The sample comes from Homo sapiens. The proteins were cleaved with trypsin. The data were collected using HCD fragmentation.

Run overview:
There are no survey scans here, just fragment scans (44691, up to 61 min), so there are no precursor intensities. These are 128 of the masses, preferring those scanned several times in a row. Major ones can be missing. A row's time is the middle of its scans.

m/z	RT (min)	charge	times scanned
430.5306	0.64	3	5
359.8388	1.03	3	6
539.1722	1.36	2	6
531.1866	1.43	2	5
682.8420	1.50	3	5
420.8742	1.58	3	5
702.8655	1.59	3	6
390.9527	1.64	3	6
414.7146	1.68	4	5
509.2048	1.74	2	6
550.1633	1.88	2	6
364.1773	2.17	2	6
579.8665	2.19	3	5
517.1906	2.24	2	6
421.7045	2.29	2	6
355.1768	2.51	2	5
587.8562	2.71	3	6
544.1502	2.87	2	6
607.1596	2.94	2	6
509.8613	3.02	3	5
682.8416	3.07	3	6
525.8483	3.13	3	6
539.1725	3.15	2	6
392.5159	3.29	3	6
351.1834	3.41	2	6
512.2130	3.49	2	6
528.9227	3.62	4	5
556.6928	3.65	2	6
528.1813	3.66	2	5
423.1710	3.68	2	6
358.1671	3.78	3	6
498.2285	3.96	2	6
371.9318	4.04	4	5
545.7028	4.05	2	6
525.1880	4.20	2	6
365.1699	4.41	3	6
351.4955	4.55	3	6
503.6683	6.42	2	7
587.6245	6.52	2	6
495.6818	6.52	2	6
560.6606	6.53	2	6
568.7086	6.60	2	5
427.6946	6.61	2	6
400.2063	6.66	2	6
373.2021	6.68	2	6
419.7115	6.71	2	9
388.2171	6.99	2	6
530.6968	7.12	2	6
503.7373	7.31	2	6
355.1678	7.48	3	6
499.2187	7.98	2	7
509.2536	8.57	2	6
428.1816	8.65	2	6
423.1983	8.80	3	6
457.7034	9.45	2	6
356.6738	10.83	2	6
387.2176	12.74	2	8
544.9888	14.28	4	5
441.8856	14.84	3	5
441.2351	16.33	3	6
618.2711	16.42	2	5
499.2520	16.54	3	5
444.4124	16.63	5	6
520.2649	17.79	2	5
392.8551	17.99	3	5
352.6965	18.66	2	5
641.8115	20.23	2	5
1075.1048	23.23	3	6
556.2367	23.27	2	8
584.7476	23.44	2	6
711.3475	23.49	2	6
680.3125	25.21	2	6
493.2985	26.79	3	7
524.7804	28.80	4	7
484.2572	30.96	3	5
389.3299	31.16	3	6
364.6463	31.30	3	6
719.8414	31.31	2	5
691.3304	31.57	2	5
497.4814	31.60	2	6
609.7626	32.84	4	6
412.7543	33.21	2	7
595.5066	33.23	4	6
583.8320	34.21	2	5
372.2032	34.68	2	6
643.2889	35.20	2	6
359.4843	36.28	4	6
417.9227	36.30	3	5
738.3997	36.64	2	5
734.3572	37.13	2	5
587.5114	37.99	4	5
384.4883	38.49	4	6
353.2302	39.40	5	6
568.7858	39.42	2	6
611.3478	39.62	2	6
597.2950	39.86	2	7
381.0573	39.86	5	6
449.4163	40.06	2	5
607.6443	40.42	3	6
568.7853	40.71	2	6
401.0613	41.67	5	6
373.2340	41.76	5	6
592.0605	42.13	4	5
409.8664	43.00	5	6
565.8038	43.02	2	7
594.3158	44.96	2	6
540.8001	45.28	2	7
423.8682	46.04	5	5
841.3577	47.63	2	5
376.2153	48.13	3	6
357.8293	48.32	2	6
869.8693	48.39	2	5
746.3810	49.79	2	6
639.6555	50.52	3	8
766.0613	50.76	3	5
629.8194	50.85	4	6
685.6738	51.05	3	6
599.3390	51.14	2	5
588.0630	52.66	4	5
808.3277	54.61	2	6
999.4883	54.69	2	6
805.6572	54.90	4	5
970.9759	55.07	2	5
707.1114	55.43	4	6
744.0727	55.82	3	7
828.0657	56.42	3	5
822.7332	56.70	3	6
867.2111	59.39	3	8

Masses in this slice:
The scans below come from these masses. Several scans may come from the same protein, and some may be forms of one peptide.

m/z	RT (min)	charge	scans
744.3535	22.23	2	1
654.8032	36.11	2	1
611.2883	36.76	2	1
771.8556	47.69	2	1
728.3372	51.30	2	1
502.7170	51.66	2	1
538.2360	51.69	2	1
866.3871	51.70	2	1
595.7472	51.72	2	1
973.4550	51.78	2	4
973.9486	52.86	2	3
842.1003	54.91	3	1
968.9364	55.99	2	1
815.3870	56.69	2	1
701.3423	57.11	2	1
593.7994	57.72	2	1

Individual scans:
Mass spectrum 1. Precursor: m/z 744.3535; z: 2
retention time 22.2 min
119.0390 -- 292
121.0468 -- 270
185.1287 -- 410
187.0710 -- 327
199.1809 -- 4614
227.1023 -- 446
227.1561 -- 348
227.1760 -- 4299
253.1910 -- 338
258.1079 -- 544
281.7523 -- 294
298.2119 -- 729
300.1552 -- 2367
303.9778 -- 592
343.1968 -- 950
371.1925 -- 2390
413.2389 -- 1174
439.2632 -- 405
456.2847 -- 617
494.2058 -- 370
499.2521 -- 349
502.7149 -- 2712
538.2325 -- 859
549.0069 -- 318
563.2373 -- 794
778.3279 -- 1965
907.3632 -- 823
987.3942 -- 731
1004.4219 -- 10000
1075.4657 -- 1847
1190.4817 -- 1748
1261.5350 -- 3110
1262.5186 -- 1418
Fragment ions: y4+ = 563.2373, y6+ +SQ = 778.3279, y7+ +E = 907.3632, y8+ +P = 1004.4219, y8++ = 502.7149, y9+ +A = 1075.4657, y9++ = 538.2325, y10+ +D = 1190.4817, y11+ +A = 1261.5350, b2+ +IL = 227.1760, b3+ +A = 298.2119, b4+ +D = 413.2389, y8-NH3+ = 987.3942, y8-NH3++ = 494.2058, a2+ = 199.1809, int(LA) = 185.1287, int(AD) = 187.0710, int(PE) = 227.1023, int(ADA) = 258.1079, int(LAD) = 300.1552, int(LADA) = 371.1925
First choice: ILADAPESQNNC[Carbamidomethyl]R
Match confidence: 0.99
Protein: Stimulator of interferon genes protein (STING1, Q86WV6)

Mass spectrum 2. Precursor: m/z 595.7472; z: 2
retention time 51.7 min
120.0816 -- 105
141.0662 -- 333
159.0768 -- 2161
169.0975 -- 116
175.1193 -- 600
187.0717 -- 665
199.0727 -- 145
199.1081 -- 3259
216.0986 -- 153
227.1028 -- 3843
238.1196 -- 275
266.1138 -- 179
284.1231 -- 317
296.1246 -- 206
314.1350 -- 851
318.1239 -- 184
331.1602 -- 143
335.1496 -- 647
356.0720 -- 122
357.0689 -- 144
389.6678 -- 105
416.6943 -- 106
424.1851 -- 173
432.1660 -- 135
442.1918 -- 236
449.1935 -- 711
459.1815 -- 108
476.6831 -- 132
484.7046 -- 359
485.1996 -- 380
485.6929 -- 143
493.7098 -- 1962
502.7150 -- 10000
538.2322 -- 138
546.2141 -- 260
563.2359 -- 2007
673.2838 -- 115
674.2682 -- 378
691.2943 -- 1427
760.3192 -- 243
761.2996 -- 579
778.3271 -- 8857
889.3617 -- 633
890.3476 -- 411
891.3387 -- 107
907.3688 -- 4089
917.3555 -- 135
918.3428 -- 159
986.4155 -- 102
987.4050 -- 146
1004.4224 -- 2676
Compared with scan 1, the neutral mass is about 297.21 Da lighter. The peaks in common include that scan's y4+, y6+, y7+, y8+, y8++ and y9++.
Fragment ions: y1+ +R = 175.1193, y2+ +C[Carbamidomethyl] = 335.1496, y3+ +N = 449.1935, y4+ +N = 563.2359, y5+ +Q = 691.2943, y6+ +S = 778.3271, y6++ = 389.6678, y7+ +E = 907.3688, y8+ +P = 1004.4224, y8++ = 502.7150, y9++ +A = 538.2322, b2+ +DA = 187.0717, b3+ +P = 284.1231, y2-NH3+ = 318.1239, y3-NH3+ = 432.1660, y4-NH3+ = 546.2141, y5-NH3+ = 674.2682, y6-H2O+ = 760.3192, y6-NH3+ = 761.2996, y7-H2O+ = 889.3617, y7-NH3+ = 890.3476, y8-H2O+ = 986.4155, y8-NH3+ = 987.4050, y8-H2O++ = 493.7098, b3-H2O+ = 266.1138, a2+ = 159.0768, int(AP) = 169.0975, int(PE-CO) = 199.1081, int(SQ) = 216.0986, int(PE) = 227.1028, int(PES-H2O) = 296.1246, int(PES) = 314.1350, int(PESQ) = 442.1918, int(ESQN) = 459.1815
First choice: DAPESQNNC[Carbamidomethyl]R
Match confidence: 0.99
Protein: Stimulator of interferon genes protein (STING1, Q86WV6)

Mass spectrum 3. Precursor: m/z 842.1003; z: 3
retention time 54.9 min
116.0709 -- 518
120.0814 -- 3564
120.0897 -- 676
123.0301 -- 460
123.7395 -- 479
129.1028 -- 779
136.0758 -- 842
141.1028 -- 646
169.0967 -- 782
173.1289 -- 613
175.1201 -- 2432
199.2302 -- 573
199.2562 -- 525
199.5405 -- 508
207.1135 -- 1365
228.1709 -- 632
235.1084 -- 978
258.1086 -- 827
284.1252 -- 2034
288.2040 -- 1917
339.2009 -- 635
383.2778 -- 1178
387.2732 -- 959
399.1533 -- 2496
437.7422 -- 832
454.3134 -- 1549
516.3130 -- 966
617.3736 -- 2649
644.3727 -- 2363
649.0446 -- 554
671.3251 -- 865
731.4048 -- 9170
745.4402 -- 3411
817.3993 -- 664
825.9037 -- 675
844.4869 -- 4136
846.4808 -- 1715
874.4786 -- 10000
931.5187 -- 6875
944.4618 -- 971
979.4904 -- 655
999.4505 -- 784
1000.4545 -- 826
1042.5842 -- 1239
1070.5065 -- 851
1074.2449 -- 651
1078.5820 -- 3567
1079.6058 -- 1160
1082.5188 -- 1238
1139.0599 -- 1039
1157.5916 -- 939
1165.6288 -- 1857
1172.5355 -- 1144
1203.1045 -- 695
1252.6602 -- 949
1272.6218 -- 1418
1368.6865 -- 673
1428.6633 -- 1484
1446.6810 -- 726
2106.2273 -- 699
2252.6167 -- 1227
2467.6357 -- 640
Fragment ions: y1+ +R = 175.1201, y2+ +L = 288.2040, y3+ +V = 387.2732, y4+ +E = 516.3130, y5+ +Q = 644.3727, y6+ +S = 731.4048, y7+ +L = 844.4869, y8+ +S = 931.5187, y9+ +F = 1078.5820, y10+ +S = 1165.6288, y11+ +S = 1252.6602, y15++ = 825.9037, b3+ +RLI = 383.2778, b4+ +A = 454.3134, b5+ +Y = 617.3736, b6+ +Q = 745.4402, b7+ +E = 874.4786, b7++ = 437.7422, b9+ +PA = 1042.5842, b10+ +D = 1157.5916, b11+ +D = 1272.6218, b13+ +SS = 1446.6810, y15-NH3++ = 817.3993, b12-H2O++ = 671.3251, b13-H2O+ = 1428.6633, a7+ = 846.4808, int(PA-CO) = 141.1028, int(PA) = 169.0967, int(AY-CO) = 207.1135, int(AY) = 235.1084, int(QE) = 258.1086, int(PAD) = 284.1252, int(PADD) = 399.1533, F immonium = 120.0814, Y immonium = 136.0758
First choice: RLIAYQEPADDSSFSLSQEVLR
Match confidence: 0.99
Protein: Stimulator of interferon genes protein (STING1, Q86WV6)

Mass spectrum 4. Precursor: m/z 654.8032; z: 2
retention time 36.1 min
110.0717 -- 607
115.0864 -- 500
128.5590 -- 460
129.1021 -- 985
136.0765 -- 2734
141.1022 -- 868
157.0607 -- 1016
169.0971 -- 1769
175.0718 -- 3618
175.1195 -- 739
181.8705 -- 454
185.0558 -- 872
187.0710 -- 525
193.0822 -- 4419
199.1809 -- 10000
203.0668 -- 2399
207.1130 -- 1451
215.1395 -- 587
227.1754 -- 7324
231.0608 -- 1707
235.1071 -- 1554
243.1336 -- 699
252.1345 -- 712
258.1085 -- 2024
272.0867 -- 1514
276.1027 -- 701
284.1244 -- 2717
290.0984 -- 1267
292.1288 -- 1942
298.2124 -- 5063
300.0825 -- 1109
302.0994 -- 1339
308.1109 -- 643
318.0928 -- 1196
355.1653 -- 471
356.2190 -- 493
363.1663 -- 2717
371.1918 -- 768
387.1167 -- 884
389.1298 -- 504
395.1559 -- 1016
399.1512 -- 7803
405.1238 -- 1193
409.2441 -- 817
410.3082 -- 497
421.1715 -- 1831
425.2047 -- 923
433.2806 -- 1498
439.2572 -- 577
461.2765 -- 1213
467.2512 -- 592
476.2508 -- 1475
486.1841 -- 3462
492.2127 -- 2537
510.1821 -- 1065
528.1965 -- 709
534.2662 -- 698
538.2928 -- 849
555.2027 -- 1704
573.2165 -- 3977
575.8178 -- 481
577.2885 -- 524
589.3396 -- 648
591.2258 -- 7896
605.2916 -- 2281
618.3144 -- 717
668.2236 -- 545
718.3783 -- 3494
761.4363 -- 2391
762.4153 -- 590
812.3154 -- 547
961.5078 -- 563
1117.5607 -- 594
Fragment ions: y2+ +SS = 193.0822, y3+ +D = 308.1109, y6+ +PAD = 591.2258, b2+ +LI = 227.1754, b3+ +A = 298.2124, b4+ +Y = 461.2765, b5+ +Q = 589.3396, b6+ +E = 718.3783, y2-H2O+ = 175.0718, y3-H2O+ = 290.0984, y4-H2O+ = 405.1238, y6-H2O+ = 573.2165, a2+ = 199.1809, a4+ = 433.2806, int(PA-CO) = 141.1022, int(PA) = 169.0971, int(DS-H2O) = 185.0558, int(AD) = 187.0710, int(DS) = 203.0668, int(AY-CO) = 207.1130, int(DD) = 231.0608, int(AY) = 235.1071, int(QE) = 258.1085, int(PAD) = 284.1244, int(YQ) = 292.1288, int(DDS-H2O) = 300.0825, int(ADD) = 302.0994, int(DDS) = 318.0928, int(AYQ) = 363.1663, int(ADDS) = 389.1298, int(PADD) = 399.1512, int(YQE) = 421.1715, int(IAYQ) = 476.2508, int(PADDS) = 486.1841, int(AYQE) = 492.2127, Y immonium = 136.0765
First choice: LIAYQEPADDSS
Match confidence: 0.99
Protein: Stimulator of interferon genes protein (STING1, Q86WV6)

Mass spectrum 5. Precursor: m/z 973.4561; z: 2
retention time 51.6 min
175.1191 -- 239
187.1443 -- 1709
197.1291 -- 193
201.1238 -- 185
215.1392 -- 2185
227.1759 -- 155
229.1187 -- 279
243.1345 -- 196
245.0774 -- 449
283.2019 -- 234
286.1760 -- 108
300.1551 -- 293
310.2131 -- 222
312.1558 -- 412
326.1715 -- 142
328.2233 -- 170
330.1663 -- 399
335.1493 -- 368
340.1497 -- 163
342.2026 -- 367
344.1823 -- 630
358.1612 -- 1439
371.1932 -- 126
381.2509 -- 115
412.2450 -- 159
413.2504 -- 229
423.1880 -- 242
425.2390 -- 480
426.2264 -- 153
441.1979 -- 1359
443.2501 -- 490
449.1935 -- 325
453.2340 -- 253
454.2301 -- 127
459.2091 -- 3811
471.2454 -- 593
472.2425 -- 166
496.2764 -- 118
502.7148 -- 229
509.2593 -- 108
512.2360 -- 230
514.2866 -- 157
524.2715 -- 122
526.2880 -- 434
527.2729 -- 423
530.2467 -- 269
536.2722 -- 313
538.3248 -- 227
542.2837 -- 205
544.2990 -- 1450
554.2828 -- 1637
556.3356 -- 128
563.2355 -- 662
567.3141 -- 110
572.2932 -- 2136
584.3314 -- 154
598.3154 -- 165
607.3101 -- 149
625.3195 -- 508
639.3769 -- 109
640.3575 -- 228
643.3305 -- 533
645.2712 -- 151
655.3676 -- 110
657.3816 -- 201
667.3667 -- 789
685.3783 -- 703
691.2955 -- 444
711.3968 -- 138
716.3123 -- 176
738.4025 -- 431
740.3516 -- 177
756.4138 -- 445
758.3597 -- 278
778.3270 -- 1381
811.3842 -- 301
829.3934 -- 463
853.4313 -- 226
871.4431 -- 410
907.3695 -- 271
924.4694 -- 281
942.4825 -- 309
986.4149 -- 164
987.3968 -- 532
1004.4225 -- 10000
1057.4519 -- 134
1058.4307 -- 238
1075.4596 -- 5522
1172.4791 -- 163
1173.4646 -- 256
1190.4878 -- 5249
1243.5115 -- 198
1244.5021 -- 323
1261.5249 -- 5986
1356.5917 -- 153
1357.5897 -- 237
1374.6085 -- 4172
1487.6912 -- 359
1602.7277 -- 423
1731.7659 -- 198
Compared with scan 1, the neutral mass is about 458.21 Da heavier. The peaks in common include that scan's y4+, y6+, y7+, y8+, y8++, y9+, y10+ and y11+. Moved by the same mass: that scan's b2+ to 685.3783 (b6+ here), b3+ to 756.4138 (b7+ here), b4+ to 871.4431 (b8+ here).
Fragment ions: y1+ +R = 175.1191, y2+ +C[Carbamidomethyl] = 335.1493, y3+ +N = 449.1935, y4+ +N = 563.2355, y5+ +Q = 691.2955, y6+ +S = 778.3270, y7+ +E = 907.3695, y8+ +P = 1004.4225, y8++ = 502.7148, y9+ +A = 1075.4596, y10+ +D = 1190.4878, y11+ +A = 1261.5249, y12+ +L = 1374.6085, y13+ +I = 1487.6912, y14+ +D = 1602.7277, y15+ +E = 1731.7659, b2+ +TL = 215.1392, b3+ +E = 344.1823, b4+ +D = 459.2091, b5+ +I = 572.2932, b6+ +L = 685.3783, b7+ +A = 756.4138, b8+ +D = 871.4431, b9+ +A = 942.4825, y8-H2O+ = 986.4149, y8-NH3+ = 987.3968, y9-H2O+ = 1057.4519, y9-NH3+ = 1058.4307, y10-H2O+ = 1172.4791, y10-NH3+ = 1173.4646, y11-H2O+ = 1243.5115, y11-NH3+ = 1244.5021, y12-H2O+ = 1356.5917, y12-NH3+ = 1357.5897, b2-H2O+ = 197.1291, b3-H2O+ = 326.1715, b4-H2O+ = 441.1979, b5-H2O+ = 554.2828, b6-H2O+ = 667.3667, b7-H2O+ = 738.4025, b8-H2O+ = 853.4313, b9-H2O+ = 924.4694, a2+ = 187.1443, a5+ = 544.2990, a6+ = 657.3816, int(DI-CO) = 201.1238, int(IL) = 227.1759, int(DI) = 229.1187, int(LE) = 243.1345, int(ED) = 245.0774, int(LAD) = 300.1551, int(LED-H2O) = 340.1497, int(DIL) = 342.2026, int(LED) = 358.1612, int(LADA) = 371.1932, int(LEDI) = 471.2454
First choice: TLEDILADAPESQNNC[Carbamidomethyl]R
Match confidence: 0.99
Protein: Stimulator of interferon genes protein (STING1, Q86WV6)

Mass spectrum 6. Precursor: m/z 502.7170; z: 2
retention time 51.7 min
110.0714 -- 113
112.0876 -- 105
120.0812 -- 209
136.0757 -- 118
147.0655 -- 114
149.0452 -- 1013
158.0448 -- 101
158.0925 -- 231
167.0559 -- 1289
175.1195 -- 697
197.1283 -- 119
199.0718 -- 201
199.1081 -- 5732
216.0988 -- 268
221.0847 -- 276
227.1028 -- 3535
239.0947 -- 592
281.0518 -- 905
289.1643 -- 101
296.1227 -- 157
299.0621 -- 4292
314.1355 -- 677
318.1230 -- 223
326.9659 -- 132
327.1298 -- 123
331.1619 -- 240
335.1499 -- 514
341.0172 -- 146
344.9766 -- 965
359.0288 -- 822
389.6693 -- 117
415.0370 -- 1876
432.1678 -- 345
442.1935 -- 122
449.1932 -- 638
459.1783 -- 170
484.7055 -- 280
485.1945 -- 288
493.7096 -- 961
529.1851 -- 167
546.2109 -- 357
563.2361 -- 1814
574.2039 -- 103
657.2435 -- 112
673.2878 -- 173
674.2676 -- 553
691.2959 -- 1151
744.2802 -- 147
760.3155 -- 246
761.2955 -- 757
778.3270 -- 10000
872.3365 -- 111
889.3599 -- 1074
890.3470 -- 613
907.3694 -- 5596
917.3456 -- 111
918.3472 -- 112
Against scan 2, this peptide measures about 186.06 Da lighter. Recurring here: that scan's y1+, y2+, y3+, y4+, y5+, y6+, y6++ and y7+.
Fragment ions: y1+ +R = 175.1195, y2+ +C[Carbamidomethyl] = 335.1499, y3+ +N = 449.1932, y4+ +N = 563.2361, y5+ +Q = 691.2959, y6+ +S = 778.3270, y6++ = 389.6693, y7+ +E = 907.3694, b2+ +PE = 227.1028, b3+ +S = 314.1355, b4+ +Q = 442.1935, y1-NH3+ = 158.0925, y2-NH3+ = 318.1230, y3-NH3+ = 432.1678, y4-NH3+ = 546.2109, y5-NH3+ = 674.2676, y6-H2O+ = 760.3155, y6-NH3+ = 761.2955, y7-H2O+ = 889.3599, y7-NH3+ = 890.3470, b3-H2O+ = 296.1227, a2+ = 199.1081, parent-H2O++ = 493.7096, int(SQ) = 216.0988, R-NH3 immonium = 112.0876
First choice: PESQNNC[Carbamidomethyl]R
Match confidence: 0.99
Protein: Stimulator of interferon genes protein (STING1, Q86WV6)

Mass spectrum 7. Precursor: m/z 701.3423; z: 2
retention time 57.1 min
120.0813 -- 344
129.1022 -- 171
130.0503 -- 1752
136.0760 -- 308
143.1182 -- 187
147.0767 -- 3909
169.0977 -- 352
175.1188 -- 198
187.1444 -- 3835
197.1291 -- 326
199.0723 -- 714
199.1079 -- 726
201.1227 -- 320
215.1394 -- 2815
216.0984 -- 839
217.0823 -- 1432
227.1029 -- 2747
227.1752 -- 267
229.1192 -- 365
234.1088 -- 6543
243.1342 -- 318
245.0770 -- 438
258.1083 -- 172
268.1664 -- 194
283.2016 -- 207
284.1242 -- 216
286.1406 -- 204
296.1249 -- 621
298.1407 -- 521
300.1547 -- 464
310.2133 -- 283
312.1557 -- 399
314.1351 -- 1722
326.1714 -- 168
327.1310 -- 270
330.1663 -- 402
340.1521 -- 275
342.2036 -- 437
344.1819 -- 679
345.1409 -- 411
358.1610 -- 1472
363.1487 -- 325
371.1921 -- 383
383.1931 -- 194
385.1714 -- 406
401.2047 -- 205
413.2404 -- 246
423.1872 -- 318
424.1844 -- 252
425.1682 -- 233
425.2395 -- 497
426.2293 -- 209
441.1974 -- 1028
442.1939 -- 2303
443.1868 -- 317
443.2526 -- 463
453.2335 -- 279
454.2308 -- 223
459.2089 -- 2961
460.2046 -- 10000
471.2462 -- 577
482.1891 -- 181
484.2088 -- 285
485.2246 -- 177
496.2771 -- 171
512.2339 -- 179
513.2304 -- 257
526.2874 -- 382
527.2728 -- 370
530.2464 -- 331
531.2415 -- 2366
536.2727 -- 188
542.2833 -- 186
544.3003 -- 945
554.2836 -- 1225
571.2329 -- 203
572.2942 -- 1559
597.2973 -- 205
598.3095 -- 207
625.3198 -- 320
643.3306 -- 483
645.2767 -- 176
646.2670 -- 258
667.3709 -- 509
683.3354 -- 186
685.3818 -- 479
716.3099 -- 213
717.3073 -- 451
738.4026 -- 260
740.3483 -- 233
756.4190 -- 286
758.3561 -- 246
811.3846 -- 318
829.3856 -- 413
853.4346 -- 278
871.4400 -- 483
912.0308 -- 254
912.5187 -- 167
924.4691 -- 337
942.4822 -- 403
Relative to scan 5, the neutral mass is about 544.23 Da lighter. The peaks in common include scan 5's b2+, b3+, b4+, b5+, b6+, b7+, b8+ and b9+. Moved by the same mass: scan 5's y7+ to 363.1487 (y3+ here), y8+ to 460.2046 (y4+ here), y9+ to 531.2415 (y5+ here), y10+ to 646.2670 (y6+ here), y11+ to 717.3073 (y7+ here).
Fragment ions: y1+ +Q = 147.0767, y2+ +S = 234.1088, y3+ +E = 363.1487, y4+ +P = 460.2046, y5+ +A = 531.2415, y6+ +D = 646.2670, y7+ +A = 717.3073, b2+ +TL = 215.1394, b3+ +E = 344.1819, b4+ +D = 459.2089, b5+ +I = 572.2942, b6+ +L = 685.3818, b7+ +A = 756.4190, b8+ +D = 871.4400, b9+ +A = 942.4822, y1-NH3+ = 130.0503, y2-H2O+ = 216.0984, y2-NH3+ = 217.0823, y3-H2O+ = 345.1409, y4-H2O+ = 442.1939, y5-H2O+ = 513.2304, b2-H2O+ = 197.1291, b3-H2O+ = 326.1714, b4-H2O+ = 441.1974, b5-H2O+ = 554.2836, b6-H2O+ = 667.3709, b7-H2O+ = 738.4026, b8-H2O+ = 853.4346, b9-H2O+ = 924.4691, a2+ = 187.1444, a5+ = 544.3003, int(AP) = 169.0977, int(PE-CO) = 199.1079, int(DI-CO) = 201.1227, int(PE) = 227.1029, int(IL) = 227.1752, int(DI) = 229.1192, int(LE) = 243.1342, int(ED) = 245.0770, int(ADA) = 258.1083, int(DAP) = 284.1242, int(PES-H2O) = 296.1249, int(APE) = 298.1407, int(LAD) = 300.1547, int(PES) = 314.1351, int(LED-H2O) = 340.1521, int(DIL) = 342.2036, int(LED) = 358.1610, int(LADA) = 371.1921, int(APES) = 385.1714, int(DILA) = 413.2404, int(LEDI) = 471.2462
First choice: TLEDILADAPESQ
Match confidence: 0.99
Protein: Stimulator of interferon genes protein (STING1, Q86WV6)

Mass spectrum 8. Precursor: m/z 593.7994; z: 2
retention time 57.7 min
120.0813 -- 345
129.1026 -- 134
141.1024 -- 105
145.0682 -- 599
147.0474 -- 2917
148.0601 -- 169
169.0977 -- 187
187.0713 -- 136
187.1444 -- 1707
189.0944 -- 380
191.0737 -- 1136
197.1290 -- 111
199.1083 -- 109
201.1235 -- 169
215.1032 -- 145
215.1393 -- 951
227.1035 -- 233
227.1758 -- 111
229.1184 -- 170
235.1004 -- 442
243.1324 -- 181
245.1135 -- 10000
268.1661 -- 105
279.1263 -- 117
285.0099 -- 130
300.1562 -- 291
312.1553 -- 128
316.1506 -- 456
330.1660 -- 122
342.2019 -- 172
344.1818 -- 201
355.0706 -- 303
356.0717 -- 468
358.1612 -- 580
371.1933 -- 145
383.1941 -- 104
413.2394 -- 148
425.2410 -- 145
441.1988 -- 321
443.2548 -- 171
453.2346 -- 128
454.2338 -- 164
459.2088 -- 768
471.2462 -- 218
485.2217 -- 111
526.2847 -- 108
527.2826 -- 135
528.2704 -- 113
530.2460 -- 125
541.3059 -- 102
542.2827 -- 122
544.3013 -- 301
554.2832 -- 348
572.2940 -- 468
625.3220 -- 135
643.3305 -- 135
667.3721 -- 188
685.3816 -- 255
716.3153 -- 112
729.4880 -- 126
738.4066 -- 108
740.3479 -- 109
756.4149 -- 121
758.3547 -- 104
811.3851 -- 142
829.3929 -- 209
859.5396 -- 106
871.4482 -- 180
Relative to scan 7, this peptide measures about 215.09 Da lighter. The peaks in common include scan 7's b2+, b3+, b4+, b5+, b6+, b7+ and b8+. Moved by the same mass: scan 7's y3+ to 148.0601 (y1+ here), y4+ to 245.1135 (y2+ here), y5+ to 316.1506 (y3+ here).
Fragment ions: y1+ +E = 148.0601, y2+ +P = 245.1135, y3+ +A = 316.1506, b2+ +TL = 215.1393, b3+ +E = 344.1818, b4+ +D = 459.2088, b5+ +I = 572.2940, b6+ +L = 685.3816, b7+ +A = 756.4149, b8+ +D = 871.4482, y2-H2O+ = 227.1035, b2-H2O+ = 197.1290, b4-H2O+ = 441.1988, b5-H2O+ = 554.2832, b6-H2O+ = 667.3721, b7-H2O+ = 738.4066, a2+ = 187.1444, a5+ = 544.3013, int(AP-CO) = 141.1024, int(AP) = 169.0977, int(AD) = 187.0713, int(DI-CO) = 201.1235, int(IL) = 227.1758, int(DI) = 229.1184, int(LE) = 243.1324, int(LAD) = 300.1562, int(DIL) = 342.2019, int(LED) = 358.1612, int(LADA) = 371.1933, int(DILA) = 413.2394, int(LEDI) = 471.2462
First choice: TLEDILADAPE
Match confidence: 0.99
Protein: Stimulator of interferon genes protein (STING1, Q86WV6)

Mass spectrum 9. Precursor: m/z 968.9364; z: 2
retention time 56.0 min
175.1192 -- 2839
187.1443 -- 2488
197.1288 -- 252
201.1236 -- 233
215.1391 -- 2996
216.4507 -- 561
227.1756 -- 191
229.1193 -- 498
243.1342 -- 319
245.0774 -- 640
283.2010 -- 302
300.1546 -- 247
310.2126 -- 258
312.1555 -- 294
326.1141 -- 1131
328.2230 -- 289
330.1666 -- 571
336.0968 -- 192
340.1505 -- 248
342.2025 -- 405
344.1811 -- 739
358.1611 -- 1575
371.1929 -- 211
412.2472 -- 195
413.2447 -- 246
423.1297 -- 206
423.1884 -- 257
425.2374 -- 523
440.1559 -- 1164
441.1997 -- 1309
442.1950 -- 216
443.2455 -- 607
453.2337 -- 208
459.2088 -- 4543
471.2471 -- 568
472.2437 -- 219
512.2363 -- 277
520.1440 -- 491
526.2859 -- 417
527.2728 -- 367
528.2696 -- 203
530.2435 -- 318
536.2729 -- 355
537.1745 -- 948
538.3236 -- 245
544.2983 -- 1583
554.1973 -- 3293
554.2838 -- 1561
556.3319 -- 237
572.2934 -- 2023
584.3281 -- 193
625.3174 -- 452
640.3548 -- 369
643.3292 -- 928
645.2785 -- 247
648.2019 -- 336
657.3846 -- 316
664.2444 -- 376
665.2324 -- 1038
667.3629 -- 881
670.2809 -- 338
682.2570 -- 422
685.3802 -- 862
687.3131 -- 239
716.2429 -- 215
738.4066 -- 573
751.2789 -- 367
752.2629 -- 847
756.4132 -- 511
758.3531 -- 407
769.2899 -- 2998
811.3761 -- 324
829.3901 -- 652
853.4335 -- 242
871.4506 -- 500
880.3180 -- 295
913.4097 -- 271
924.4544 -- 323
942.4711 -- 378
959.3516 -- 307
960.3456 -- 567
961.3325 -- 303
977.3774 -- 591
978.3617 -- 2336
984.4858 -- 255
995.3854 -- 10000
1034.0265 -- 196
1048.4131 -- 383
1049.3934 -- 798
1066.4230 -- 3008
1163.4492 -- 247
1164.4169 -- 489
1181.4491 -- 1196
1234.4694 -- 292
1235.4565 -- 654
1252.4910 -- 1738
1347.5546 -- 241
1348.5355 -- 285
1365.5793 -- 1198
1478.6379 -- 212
Against scan 5, the neutral mass is about 9.04 Da lighter. Shared peaks include that scan's b2+, b3+, b4+, b5+, b6+, b7+, b9+ and y1+. Shifted by that mass: scan 5's y2+ to 326.1141, y3+ to 440.1559, y4+ to 554.1973, y5+ to 682.2570, y6+ to 769.2899.
Fragment ions: y1+ +R = 175.1192, y2+ +C[Trioxidation] = 326.1141, y3+ +N = 440.1559, y4+ +N = 554.1973, y5+ +Q = 682.2570, y6+ +S = 769.2899, y8+ +PE = 995.3854, y9+ +A = 1066.4230, y10+ +D = 1181.4491, y11+ +A = 1252.4910, y12+ +L = 1365.5793, b2+ +TL = 215.1391, b3+ +E = 344.1811, b4+ +D = 459.2088, b5+ +I = 572.2934, b6+ +L = 685.3802, b7+ +A = 756.4132, b9+ +DA = 942.4711, y3-NH3+ = 423.1297, y4-NH3+ = 537.1745, y5-NH3+ = 665.2324, y6-H2O+ = 751.2789, y6-NH3+ = 752.2629, y7-H2O+ = 880.3180, y8-H2O+ = 977.3774, y8-NH3+ = 978.3617, y9-H2O+ = 1048.4131, y9-NH3+ = 1049.3934, y10-H2O+ = 1163.4492, y10-NH3+ = 1164.4169, y11-H2O+ = 1234.4694, y11-NH3+ = 1235.4565, y12-H2O+ = 1347.5546, y12-NH3+ = 1348.5355, b2-H2O+ = 197.1288, b4-H2O+ = 441.1997, b5-H2O+ = 554.2838, b6-H2O+ = 667.3629, b7-H2O+ = 738.4066, b8-H2O+ = 853.4335, a2+ = 187.1443, a5+ = 544.2983, a6+ = 657.3846, int(DI-CO) = 201.1236, int(IL) = 227.1756, int(DI) = 229.1193, int(LE) = 243.1342, int(ED) = 245.0774, int(LAD) = 300.1546, int(LED-H2O) = 340.1505, int(DIL) = 342.2025, int(LED) = 358.1611, int(LADA) = 371.1929, int(PESQ) = 442.1950, int(LEDI) = 471.2471, int(PESQNN) = 670.2809
First choice: TLEDILADAPESQNNC[Trioxidation]R
Match confidence: 0.90
Protein: Stimulator of interferon genes protein (STING1, Q86WV6)

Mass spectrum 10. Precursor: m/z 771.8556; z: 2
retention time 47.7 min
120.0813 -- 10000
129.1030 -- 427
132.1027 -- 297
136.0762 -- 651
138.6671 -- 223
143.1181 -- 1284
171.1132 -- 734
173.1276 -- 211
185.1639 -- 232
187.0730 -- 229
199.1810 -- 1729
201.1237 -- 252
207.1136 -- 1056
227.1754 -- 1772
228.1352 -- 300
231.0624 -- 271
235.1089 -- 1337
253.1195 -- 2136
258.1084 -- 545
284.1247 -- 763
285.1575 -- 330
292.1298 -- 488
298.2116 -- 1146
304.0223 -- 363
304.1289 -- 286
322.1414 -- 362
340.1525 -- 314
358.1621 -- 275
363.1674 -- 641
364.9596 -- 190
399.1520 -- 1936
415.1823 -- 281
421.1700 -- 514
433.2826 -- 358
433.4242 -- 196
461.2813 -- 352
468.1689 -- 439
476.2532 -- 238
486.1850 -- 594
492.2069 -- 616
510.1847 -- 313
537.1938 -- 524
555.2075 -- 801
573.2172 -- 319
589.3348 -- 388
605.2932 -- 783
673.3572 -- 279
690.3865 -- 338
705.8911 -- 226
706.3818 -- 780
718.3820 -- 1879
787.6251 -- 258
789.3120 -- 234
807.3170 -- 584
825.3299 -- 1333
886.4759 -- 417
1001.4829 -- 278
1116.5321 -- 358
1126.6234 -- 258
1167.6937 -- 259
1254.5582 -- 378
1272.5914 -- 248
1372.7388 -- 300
Compared with scan 4, this peptide measures about 234.10 Da heavier. Shared peaks include that scan's b2+, b3+, b4+, b5+ and b6+. Moved by the same mass: scan 4's y6+ to 825.3299 (y8+ here).
Fragment ions: y2+ +FS = 253.1195, y3+ +S = 340.1525, y8+ = 825.3299, b2+ +LI = 227.1754, b3+ +A = 298.2116, b4+ +Y = 461.2813, b5+ +Q = 589.3348, b6+ +E = 718.3820, b8+ +PA = 886.4759, b9+ +D = 1001.4829, b10+ +D = 1116.5321, y2-H2O+ = 235.1089, y3-H2O+ = 322.1414, y8-H2O+ = 807.3170, b12-H2O+ = 1272.5914, a2+ = 199.1810, a4+ = 433.2826, a6+ = 690.3865, int(AD) = 187.0730, int(DD) = 231.0624, int(QE) = 258.1084, int(PAD) = 284.1247, int(YQ) = 292.1298, int(AYQ) = 363.1674, int(PADD) = 399.1520, int(IAYQ) = 476.2532, int(PADDS) = 486.1850, int(PADDSS) = 573.2172, F immonium = 120.0813, Y immonium = 136.0762
First choice: LIAYQEPADDSSFS
Match confidence: 0.99
Protein: Stimulator of interferon genes protein (STING1, Q86WV6)

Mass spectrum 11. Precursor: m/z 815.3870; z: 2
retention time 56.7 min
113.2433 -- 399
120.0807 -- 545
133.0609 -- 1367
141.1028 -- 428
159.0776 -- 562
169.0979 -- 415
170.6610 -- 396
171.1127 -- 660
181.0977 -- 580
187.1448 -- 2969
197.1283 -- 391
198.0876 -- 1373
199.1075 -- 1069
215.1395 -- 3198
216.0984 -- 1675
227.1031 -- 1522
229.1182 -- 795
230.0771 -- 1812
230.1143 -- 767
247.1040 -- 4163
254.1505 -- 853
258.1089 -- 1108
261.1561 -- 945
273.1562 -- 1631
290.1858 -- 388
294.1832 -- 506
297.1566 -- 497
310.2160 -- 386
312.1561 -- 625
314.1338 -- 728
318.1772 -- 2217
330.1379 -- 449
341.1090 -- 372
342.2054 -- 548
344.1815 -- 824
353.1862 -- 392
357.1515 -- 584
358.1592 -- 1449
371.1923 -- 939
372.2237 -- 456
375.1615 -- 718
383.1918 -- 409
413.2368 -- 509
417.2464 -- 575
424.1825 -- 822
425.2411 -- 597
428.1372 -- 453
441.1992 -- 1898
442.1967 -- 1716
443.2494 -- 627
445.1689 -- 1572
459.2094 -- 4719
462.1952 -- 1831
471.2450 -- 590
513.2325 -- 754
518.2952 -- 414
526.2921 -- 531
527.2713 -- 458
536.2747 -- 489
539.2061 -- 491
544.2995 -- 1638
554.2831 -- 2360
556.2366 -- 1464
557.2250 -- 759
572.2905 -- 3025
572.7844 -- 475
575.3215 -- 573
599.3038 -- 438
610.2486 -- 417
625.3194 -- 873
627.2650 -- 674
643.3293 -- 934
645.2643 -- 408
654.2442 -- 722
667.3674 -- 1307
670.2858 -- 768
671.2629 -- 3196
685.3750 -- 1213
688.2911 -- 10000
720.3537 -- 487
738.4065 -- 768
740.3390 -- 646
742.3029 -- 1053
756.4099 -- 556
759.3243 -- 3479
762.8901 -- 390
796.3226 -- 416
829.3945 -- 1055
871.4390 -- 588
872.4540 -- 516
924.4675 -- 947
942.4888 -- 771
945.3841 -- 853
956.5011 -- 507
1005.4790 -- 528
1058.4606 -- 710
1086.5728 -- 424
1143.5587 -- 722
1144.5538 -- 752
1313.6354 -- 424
Against scan 7, this peptide measures about 228.09 Da heavier. Recurring here: that scan's b2+, b3+, b4+, b5+, b6+, b7+, b8+ and b9+. Moved by the same mass: that scan's y1+ to 375.1615 (y3+ here), y2+ to 462.1952 (y4+ here), y4+ to 688.2911 (y6+ here), y5+ to 759.3243 (y7+ here), y7+ to 945.3841 (y9+ here).
Fragment ions: y1+ +N = 133.0609, y2+ +N = 247.1040, y3+ +Q = 375.1615, y4+ +S = 462.1952, y6+ +PE = 688.2911, y7+ +A = 759.3243, y9+ +AD = 945.3841, y10+ +L = 1058.4606, b2+ +TL = 215.1395, b3+ +E = 344.1815, b4+ +D = 459.2094, b5+ +I = 572.2905, b6+ +L = 685.3750, b7+ +A = 756.4099, b8+ +D = 871.4390, b9+ +A = 942.4888, y2-NH3+ = 230.0771, y3-H2O+ = 357.1515, y4-NH3+ = 445.1689, y6-H2O+ = 670.2858, y6-NH3+ = 671.2629, y7-NH3+ = 742.3029, b2-H2O+ = 197.1283, b4-H2O+ = 441.1992, b5-H2O+ = 554.2831, b6-H2O+ = 667.3674, b7-H2O+ = 738.4065, b9-H2O+ = 924.4675, a2+ = 187.1448, a5+ = 544.2995, int(AP-CO) = 141.1028, int(AP) = 169.0979, int(SQ-H2O) = 198.0876, int(PE-CO) = 199.1075, int(SQ) = 216.0984, int(PE) = 227.1031, int(DI) = 229.1182, int(ADA) = 258.1089, int(PES) = 314.1338, int(SQN) = 330.1379, int(LED) = 358.1592, int(LADA) = 371.1923, int(DILA) = 413.2368, int(LEDI) = 471.2450, int(PESQN) = 556.2366
First choice: TLEDILADAPESQNN
Match confidence: 0.99
Protein: Stimulator of interferon genes protein (STING1, Q86WV6)

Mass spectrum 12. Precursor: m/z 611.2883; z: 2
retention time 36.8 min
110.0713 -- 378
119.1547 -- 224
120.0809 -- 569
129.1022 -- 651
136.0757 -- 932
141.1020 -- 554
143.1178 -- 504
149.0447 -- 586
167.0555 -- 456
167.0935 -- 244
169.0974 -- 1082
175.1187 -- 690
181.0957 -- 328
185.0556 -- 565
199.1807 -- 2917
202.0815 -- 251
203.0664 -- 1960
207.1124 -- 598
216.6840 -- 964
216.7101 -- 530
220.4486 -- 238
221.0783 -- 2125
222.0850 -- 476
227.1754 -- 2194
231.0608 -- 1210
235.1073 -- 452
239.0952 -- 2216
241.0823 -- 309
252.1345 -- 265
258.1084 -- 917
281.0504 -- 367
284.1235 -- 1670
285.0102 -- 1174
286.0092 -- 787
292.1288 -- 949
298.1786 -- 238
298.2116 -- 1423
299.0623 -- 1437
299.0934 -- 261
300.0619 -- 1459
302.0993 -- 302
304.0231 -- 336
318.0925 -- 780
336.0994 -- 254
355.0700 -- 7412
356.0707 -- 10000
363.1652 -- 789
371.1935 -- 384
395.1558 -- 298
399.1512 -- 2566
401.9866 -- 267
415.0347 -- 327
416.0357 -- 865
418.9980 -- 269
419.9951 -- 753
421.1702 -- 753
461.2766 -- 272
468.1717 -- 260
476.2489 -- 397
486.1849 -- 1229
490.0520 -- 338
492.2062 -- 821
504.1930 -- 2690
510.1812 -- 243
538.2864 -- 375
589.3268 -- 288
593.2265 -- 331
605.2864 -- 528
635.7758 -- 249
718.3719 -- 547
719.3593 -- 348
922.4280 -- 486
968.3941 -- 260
Relative to scan 4, the neutral mass is about 87.03 Da lighter. Recurring here: that scan's b2+, b3+, b4+, b5+ and b6+. Moved by the same mass: that scan's y3+ to 221.0783 (y2+ here), y6+ to 504.1930 (y5+ here).
Fragment ions: y2+ +DS = 221.0783, y3+ +D = 336.0994, y5+ +PA = 504.1930, b2+ +LI = 227.1754, b3+ +A = 298.2116, b4+ +Y = 461.2766, b5+ +Q = 589.3268, b6+ +E = 718.3719, y2-H2O+ = 203.0664, y3-H2O+ = 318.0925, y5-H2O+ = 486.1849, a2+ = 199.1807, int(PAD) = 284.1235, int(ADD) = 302.0993, int(AYQ) = 363.1652, int(PADD) = 399.1512, int(YQE) = 421.1702, int(IAYQ) = 476.2489, int(AYQE) = 492.2062, Y immonium = 136.0757
First choice: LIAYQEPADDS
Match confidence: 0.99
Protein: Stimulator of interferon genes protein (STING1, Q86WV6)

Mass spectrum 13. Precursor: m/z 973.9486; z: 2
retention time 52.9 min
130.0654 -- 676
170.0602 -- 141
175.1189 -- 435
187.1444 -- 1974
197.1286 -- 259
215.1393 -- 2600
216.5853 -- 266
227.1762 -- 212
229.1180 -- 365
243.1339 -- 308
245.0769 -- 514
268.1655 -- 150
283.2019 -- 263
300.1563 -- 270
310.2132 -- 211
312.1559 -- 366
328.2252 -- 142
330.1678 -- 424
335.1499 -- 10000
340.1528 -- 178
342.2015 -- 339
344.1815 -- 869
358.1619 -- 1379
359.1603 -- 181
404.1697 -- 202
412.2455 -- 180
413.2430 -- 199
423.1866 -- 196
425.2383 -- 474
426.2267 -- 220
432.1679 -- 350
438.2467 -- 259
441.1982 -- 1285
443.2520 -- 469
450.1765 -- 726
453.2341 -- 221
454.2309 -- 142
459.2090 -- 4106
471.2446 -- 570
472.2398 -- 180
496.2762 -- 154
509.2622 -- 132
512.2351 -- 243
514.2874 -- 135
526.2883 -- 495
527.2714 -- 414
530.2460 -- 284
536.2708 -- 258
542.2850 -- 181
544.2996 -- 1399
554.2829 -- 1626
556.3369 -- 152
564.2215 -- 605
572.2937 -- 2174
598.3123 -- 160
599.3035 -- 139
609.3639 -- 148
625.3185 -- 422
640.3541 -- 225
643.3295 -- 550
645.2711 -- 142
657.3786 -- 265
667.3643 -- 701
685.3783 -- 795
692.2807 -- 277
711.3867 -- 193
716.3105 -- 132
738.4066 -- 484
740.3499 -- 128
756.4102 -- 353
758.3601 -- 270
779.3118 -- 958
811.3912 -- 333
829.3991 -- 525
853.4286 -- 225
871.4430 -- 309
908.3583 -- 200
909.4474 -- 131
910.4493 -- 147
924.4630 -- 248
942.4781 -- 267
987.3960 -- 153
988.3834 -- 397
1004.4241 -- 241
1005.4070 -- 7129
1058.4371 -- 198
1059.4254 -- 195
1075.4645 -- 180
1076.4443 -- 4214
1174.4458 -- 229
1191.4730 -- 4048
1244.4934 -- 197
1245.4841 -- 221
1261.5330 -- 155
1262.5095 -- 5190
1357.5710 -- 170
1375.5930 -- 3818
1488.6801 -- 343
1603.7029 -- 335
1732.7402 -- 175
Relative to scan 5, this peptide measures about 0.99 Da heavier. The peaks in common include that scan's b4+, b5+, b6+, b7+, b8+, b9+, y1+ and y2+. Shifted by that mass: that scan's y3+ to 450.1765, y4+ to 564.2215, y5+ to 692.2807, y6+ to 779.3118, y7+ to 908.3583.
Fragment ions: y1+ +R = 175.1189, y2+ +C[Carbamidomethyl] = 335.1499, y3+ +N[Deamidated] = 450.1765, y4+ +N = 564.2215, y5+ +Q = 692.2807, y6+ +S = 779.3118, y7+ +E = 908.3583, y8+ +P = 1005.4070, y9+ +A = 1076.4443, y10+ +D = 1191.4730, y11+ +A = 1262.5095, y12+ +L = 1375.5930, y13+ +I = 1488.6801, y14+ +D = 1603.7029, y15+ +E = 1732.7402, b2+ +TL = 215.1393, b3+ +E = 344.1815, b4+ +D = 459.2090, b5+ +I = 572.2937, b6+ +L = 685.3783, b7+ +A = 756.4102, b8+ +D = 871.4430, b9+ +A = 942.4781, y3-H2O+ = 432.1679, y8-H2O+ = 987.3960, y8-NH3+ = 988.3834, y9-H2O+ = 1058.4371, y9-NH3+ = 1059.4254, y10-NH3+ = 1174.4458, y11-H2O+ = 1244.4934, y11-NH3+ = 1245.4841, y12-H2O+ = 1357.5710, b2-H2O+ = 197.1286, b4-H2O+ = 441.1982, b5-H2O+ = 554.2829, b6-H2O+ = 667.3643, b7-H2O+ = 738.4066, b8-H2O+ = 853.4286, b9-H2O+ = 924.4630, a2+ = 187.1444, a5+ = 544.2996, a6+ = 657.3786, int(IL) = 227.1762, int(DI) = 229.1180, int(LE) = 243.1339, int(ED) = 245.0769, int(LAD) = 300.1563, int(LED-H2O) = 340.1528, int(DIL) = 342.2015, int(LED) = 358.1619, int(DILA) = 413.2430, int(LEDI) = 471.2446
First choice: TLEDILADAPESQNN[Deamidated]C[Carbamidomethyl]R
Match confidence: 0.99
Protein: Stimulator of interferon genes protein (STING1, Q86WV6)

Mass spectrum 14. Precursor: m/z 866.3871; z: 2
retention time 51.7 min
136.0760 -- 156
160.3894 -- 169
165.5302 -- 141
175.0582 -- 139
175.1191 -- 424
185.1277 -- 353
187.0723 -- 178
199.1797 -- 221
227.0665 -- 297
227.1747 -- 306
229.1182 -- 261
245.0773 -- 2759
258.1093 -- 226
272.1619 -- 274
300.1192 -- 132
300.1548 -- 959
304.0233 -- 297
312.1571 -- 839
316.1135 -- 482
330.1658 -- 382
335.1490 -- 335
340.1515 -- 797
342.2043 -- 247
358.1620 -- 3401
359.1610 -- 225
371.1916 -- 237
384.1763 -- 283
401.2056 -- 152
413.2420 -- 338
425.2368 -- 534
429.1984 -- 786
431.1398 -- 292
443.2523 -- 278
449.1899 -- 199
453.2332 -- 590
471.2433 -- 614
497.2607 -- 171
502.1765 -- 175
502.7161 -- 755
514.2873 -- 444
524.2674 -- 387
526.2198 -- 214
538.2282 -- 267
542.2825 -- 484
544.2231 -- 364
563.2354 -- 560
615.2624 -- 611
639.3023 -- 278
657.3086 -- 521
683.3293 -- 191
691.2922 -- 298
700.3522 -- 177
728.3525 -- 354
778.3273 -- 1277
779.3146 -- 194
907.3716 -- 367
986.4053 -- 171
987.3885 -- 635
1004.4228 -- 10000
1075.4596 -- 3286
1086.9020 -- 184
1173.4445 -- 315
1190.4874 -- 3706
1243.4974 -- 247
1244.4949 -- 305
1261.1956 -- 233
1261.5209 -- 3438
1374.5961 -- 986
Against scan 5, the neutral mass is about 214.14 Da lighter. Shared peaks include scan 5's y6+, y7+, y8+, y8++, y9+, y10+, y11+ and y12+. Moved by the same mass: that scan's b4+ to 245.0773 (b2+ here), b5+ to 358.1620 (b3+ here), b6+ to 471.2433 (b4+ here), b7+ to 542.2825 (b5+ here), b8+ to 657.3086 (b6+ here).
Fragment ions: y1+ +R = 175.1191, y2+ +C[Carbamidomethyl] = 335.1490, y3+ +N = 449.1899, y4+ +N = 563.2354, y5+ +Q = 691.2922, y6+ +S = 778.3273, y7+ +E = 907.3716, y8+ +P = 1004.4228, y8++ = 502.7161, y9+ +A = 1075.4596, y9++ = 538.2282, y10+ +D = 1190.4874, y11+ +A = 1261.5209, y12+ +L = 1374.5961, b2+ +ED = 245.0773, b3+ +I = 358.1620, b4+ +L = 471.2433, b5+ +A = 542.2825, b6+ +D = 657.3086, b7+ +A = 728.3525, y8-H2O+ = 986.4053, y8-NH3+ = 987.3885, y10-NH3+ = 1173.4445, y11-H2O+ = 1243.4974, y11-NH3+ = 1244.4949, b2-H2O+ = 227.0665, b3-H2O+ = 340.1515, b4-H2O+ = 453.2332, b5-H2O+ = 524.2674, b6-H2O+ = 639.3023, a3+ = 330.1658, a4+ = 443.2523, a5+ = 514.2873, a7+ = 700.3522, int(LA) = 185.1277, int(AD) = 187.0723, int(IL-CO) = 199.1797, int(IL) = 227.1747, int(DI) = 229.1182, int(ADA) = 258.1093, int(LAD) = 300.1548, int(DIL) = 342.2043, int(LADA) = 371.1916, int(DILA) = 413.2420
First choice: EDILADAPESQNNC[Carbamidomethyl]R
Match confidence: 0.99
Protein: Stimulator of interferon genes protein (STING1, Q86WV6)

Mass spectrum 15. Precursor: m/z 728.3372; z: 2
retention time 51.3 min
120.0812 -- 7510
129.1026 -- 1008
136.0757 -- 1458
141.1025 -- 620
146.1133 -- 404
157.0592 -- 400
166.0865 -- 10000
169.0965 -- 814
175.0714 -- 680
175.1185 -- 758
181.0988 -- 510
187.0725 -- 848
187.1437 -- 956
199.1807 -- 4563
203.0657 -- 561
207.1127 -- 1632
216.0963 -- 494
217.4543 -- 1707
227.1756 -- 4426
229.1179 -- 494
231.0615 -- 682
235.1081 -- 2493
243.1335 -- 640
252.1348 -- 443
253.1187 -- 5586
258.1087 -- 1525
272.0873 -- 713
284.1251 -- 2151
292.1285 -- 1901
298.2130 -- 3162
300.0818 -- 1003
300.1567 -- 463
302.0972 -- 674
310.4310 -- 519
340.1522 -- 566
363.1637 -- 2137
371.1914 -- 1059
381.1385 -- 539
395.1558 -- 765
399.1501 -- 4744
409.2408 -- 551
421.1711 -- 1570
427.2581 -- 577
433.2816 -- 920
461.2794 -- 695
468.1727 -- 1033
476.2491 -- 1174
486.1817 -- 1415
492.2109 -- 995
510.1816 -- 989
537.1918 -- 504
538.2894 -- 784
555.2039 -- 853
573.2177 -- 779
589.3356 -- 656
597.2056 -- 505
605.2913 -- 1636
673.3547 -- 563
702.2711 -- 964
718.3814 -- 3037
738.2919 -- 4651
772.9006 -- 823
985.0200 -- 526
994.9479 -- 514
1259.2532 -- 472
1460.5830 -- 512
Relative to scan 10, the neutral mass is about 87.04 Da lighter. The peaks in common include scan 10's b2+, b3+, b4+, b5+ and b6+. Shifted by that mass: that scan's y2+ to 166.0865 (y1+ here), y3+ to 253.1187 (y2+ here), y8+ to 738.2919 (y7+ here).
Fragment ions: y1+ +F = 166.0865, y2+ +S = 253.1187, y3+ +S = 340.1522, y7+ = 738.2919, b2+ +LI = 227.1756, b3+ +A = 298.2130, b4+ +Y = 461.2794, b5+ +Q = 589.3356, b6+ +E = 718.3814, y2-H2O+ = 235.1081, a2+ = 199.1807, a4+ = 433.2816, int(PA-CO) = 141.1025, int(SS-H2O) = 157.0592, int(PA) = 169.0965, int(SS) = 175.0714, int(AD) = 187.0725, int(DS) = 203.0657, int(DD) = 231.0615, int(QE) = 258.1087, int(PAD) = 284.1251, int(YQ) = 292.1285, int(ADD) = 302.0972, int(PADD) = 399.1501, int(YQE) = 421.1711, int(IAYQ) = 476.2491, int(PADDS) = 486.1817, int(AYQE) = 492.2109, int(PADDSS) = 573.2177, F immonium = 120.0812, Y immonium = 136.0757
First choice: LIAYQEPADDSSF
Match confidence: 0.99
Protein: Stimulator of interferon genes protein (STING1, Q86WV6)

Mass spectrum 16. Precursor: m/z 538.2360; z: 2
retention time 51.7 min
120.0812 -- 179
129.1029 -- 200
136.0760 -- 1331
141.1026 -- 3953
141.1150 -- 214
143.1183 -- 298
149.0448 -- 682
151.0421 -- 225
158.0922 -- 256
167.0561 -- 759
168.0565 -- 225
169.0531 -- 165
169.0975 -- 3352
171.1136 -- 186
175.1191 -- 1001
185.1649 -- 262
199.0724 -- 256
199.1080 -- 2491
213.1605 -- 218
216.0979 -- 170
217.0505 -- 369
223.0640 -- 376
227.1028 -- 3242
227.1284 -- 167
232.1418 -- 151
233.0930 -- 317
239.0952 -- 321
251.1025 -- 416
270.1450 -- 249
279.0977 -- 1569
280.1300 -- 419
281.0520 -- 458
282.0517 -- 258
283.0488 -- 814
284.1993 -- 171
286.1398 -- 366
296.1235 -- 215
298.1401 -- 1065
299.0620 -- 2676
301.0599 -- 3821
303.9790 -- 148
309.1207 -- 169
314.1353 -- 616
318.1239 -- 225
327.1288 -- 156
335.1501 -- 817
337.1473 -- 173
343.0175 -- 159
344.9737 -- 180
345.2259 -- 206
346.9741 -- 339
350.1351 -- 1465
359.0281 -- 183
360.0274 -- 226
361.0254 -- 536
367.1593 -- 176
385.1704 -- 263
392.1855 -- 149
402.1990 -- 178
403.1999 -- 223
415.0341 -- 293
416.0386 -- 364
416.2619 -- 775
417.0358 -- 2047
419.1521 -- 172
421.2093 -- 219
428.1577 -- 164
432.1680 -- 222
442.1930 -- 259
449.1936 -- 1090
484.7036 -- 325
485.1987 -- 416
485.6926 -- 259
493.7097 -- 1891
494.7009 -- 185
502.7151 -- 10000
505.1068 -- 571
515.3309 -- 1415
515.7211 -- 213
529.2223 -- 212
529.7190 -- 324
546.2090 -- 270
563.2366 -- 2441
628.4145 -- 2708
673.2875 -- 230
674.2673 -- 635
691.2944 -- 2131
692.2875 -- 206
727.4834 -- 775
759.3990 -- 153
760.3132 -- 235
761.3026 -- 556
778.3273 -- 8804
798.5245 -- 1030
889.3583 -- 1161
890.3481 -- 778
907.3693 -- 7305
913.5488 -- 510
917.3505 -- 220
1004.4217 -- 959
Against scan 6, this peptide measures about 71.04 Da heavier. Recurring here: scan 6's y1+, y2+, y3+, y4+, y5+, y6+ and y7+. Moved by the same mass: scan 6's b2+ to 298.1401 (b3+ here), b3+ to 385.1704 (b4+ here).
Fragment ions: y1+ +R = 175.1191, y2+ +C[Carbamidomethyl] = 335.1501, y3+ +N = 449.1936, y4+ +N = 563.2366, y5+ +Q = 691.2944, y6+ +S = 778.3273, y7+ +E = 907.3693, y8+ +P = 1004.4217, y8++ = 502.7151, b2+ +AP = 169.0975, b3+ +E = 298.1401, b4+ +S = 385.1704, y1-NH3+ = 158.0922, y2-NH3+ = 318.1239, y3-NH3+ = 432.1680, y4-NH3+ = 546.2090, y5-NH3+ = 674.2673, y6-H2O+ = 760.3132, y6-NH3+ = 761.3026, y7-H2O+ = 889.3583, y7-NH3+ = 890.3481, y8-H2O++ = 493.7097, b3-H2O+ = 280.1300, b4-H2O+ = 367.1593, a2+ = 141.1026, a3+ = 270.1450, parent-NH3++ = 529.7190, int(PE-CO) = 199.1080, int(SQ) = 216.0979, int(PE) = 227.1028, int(PES-H2O) = 296.1235, int(PES) = 314.1353, int(PESQ) = 442.1930
First choice: APESQNNC[Carbamidomethyl]R
Match confidence: 0.99
Protein: Stimulator of interferon genes protein (STING1, Q86WV6)

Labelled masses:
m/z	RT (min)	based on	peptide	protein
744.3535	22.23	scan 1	ILADAPESQNNC[Carbamidomethyl]R	STING1
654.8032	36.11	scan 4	LIAYQEPADDSS	STING1
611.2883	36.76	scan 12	LIAYQEPADDS	STING1
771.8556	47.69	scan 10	LIAYQEPADDSSFS	STING1
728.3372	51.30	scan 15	LIAYQEPADDSSF	STING1
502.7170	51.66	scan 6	PESQNNC[Carbamidomethyl]R	STING1
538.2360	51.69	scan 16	APESQNNC[Carbamidomethyl]R	STING1
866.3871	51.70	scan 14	EDILADAPESQNNC[Carbamidomethyl]R	STING1
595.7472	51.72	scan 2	DAPESQNNC[Carbamidomethyl]R	STING1
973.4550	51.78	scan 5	TLEDILADAPESQNNC[Carbamidomethyl]R	STING1
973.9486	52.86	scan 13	TLEDILADAPESQNN[Deamidated]C[Carbamidomethyl]R	STING1
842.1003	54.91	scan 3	RLIAYQEPADDSSFSLSQEVLR	STING1
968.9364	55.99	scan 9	TLEDILADAPESQNNC[Trioxidation]R	STING1
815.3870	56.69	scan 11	TLEDILADAPESQNN	STING1
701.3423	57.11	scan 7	TLEDILADAPESQ	STING1
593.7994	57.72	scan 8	TLEDILADAPE	STING1

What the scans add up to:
- Scans 1, 2, 3, 4, 5, 6, 7, 8, 9, 10, 11, 12, 13, 14, 15 and 16: 14 peptides of Stimulator of interferon genes protein (STING1, Q86WV6). These scans cover residues 294-331 of its 379 residues.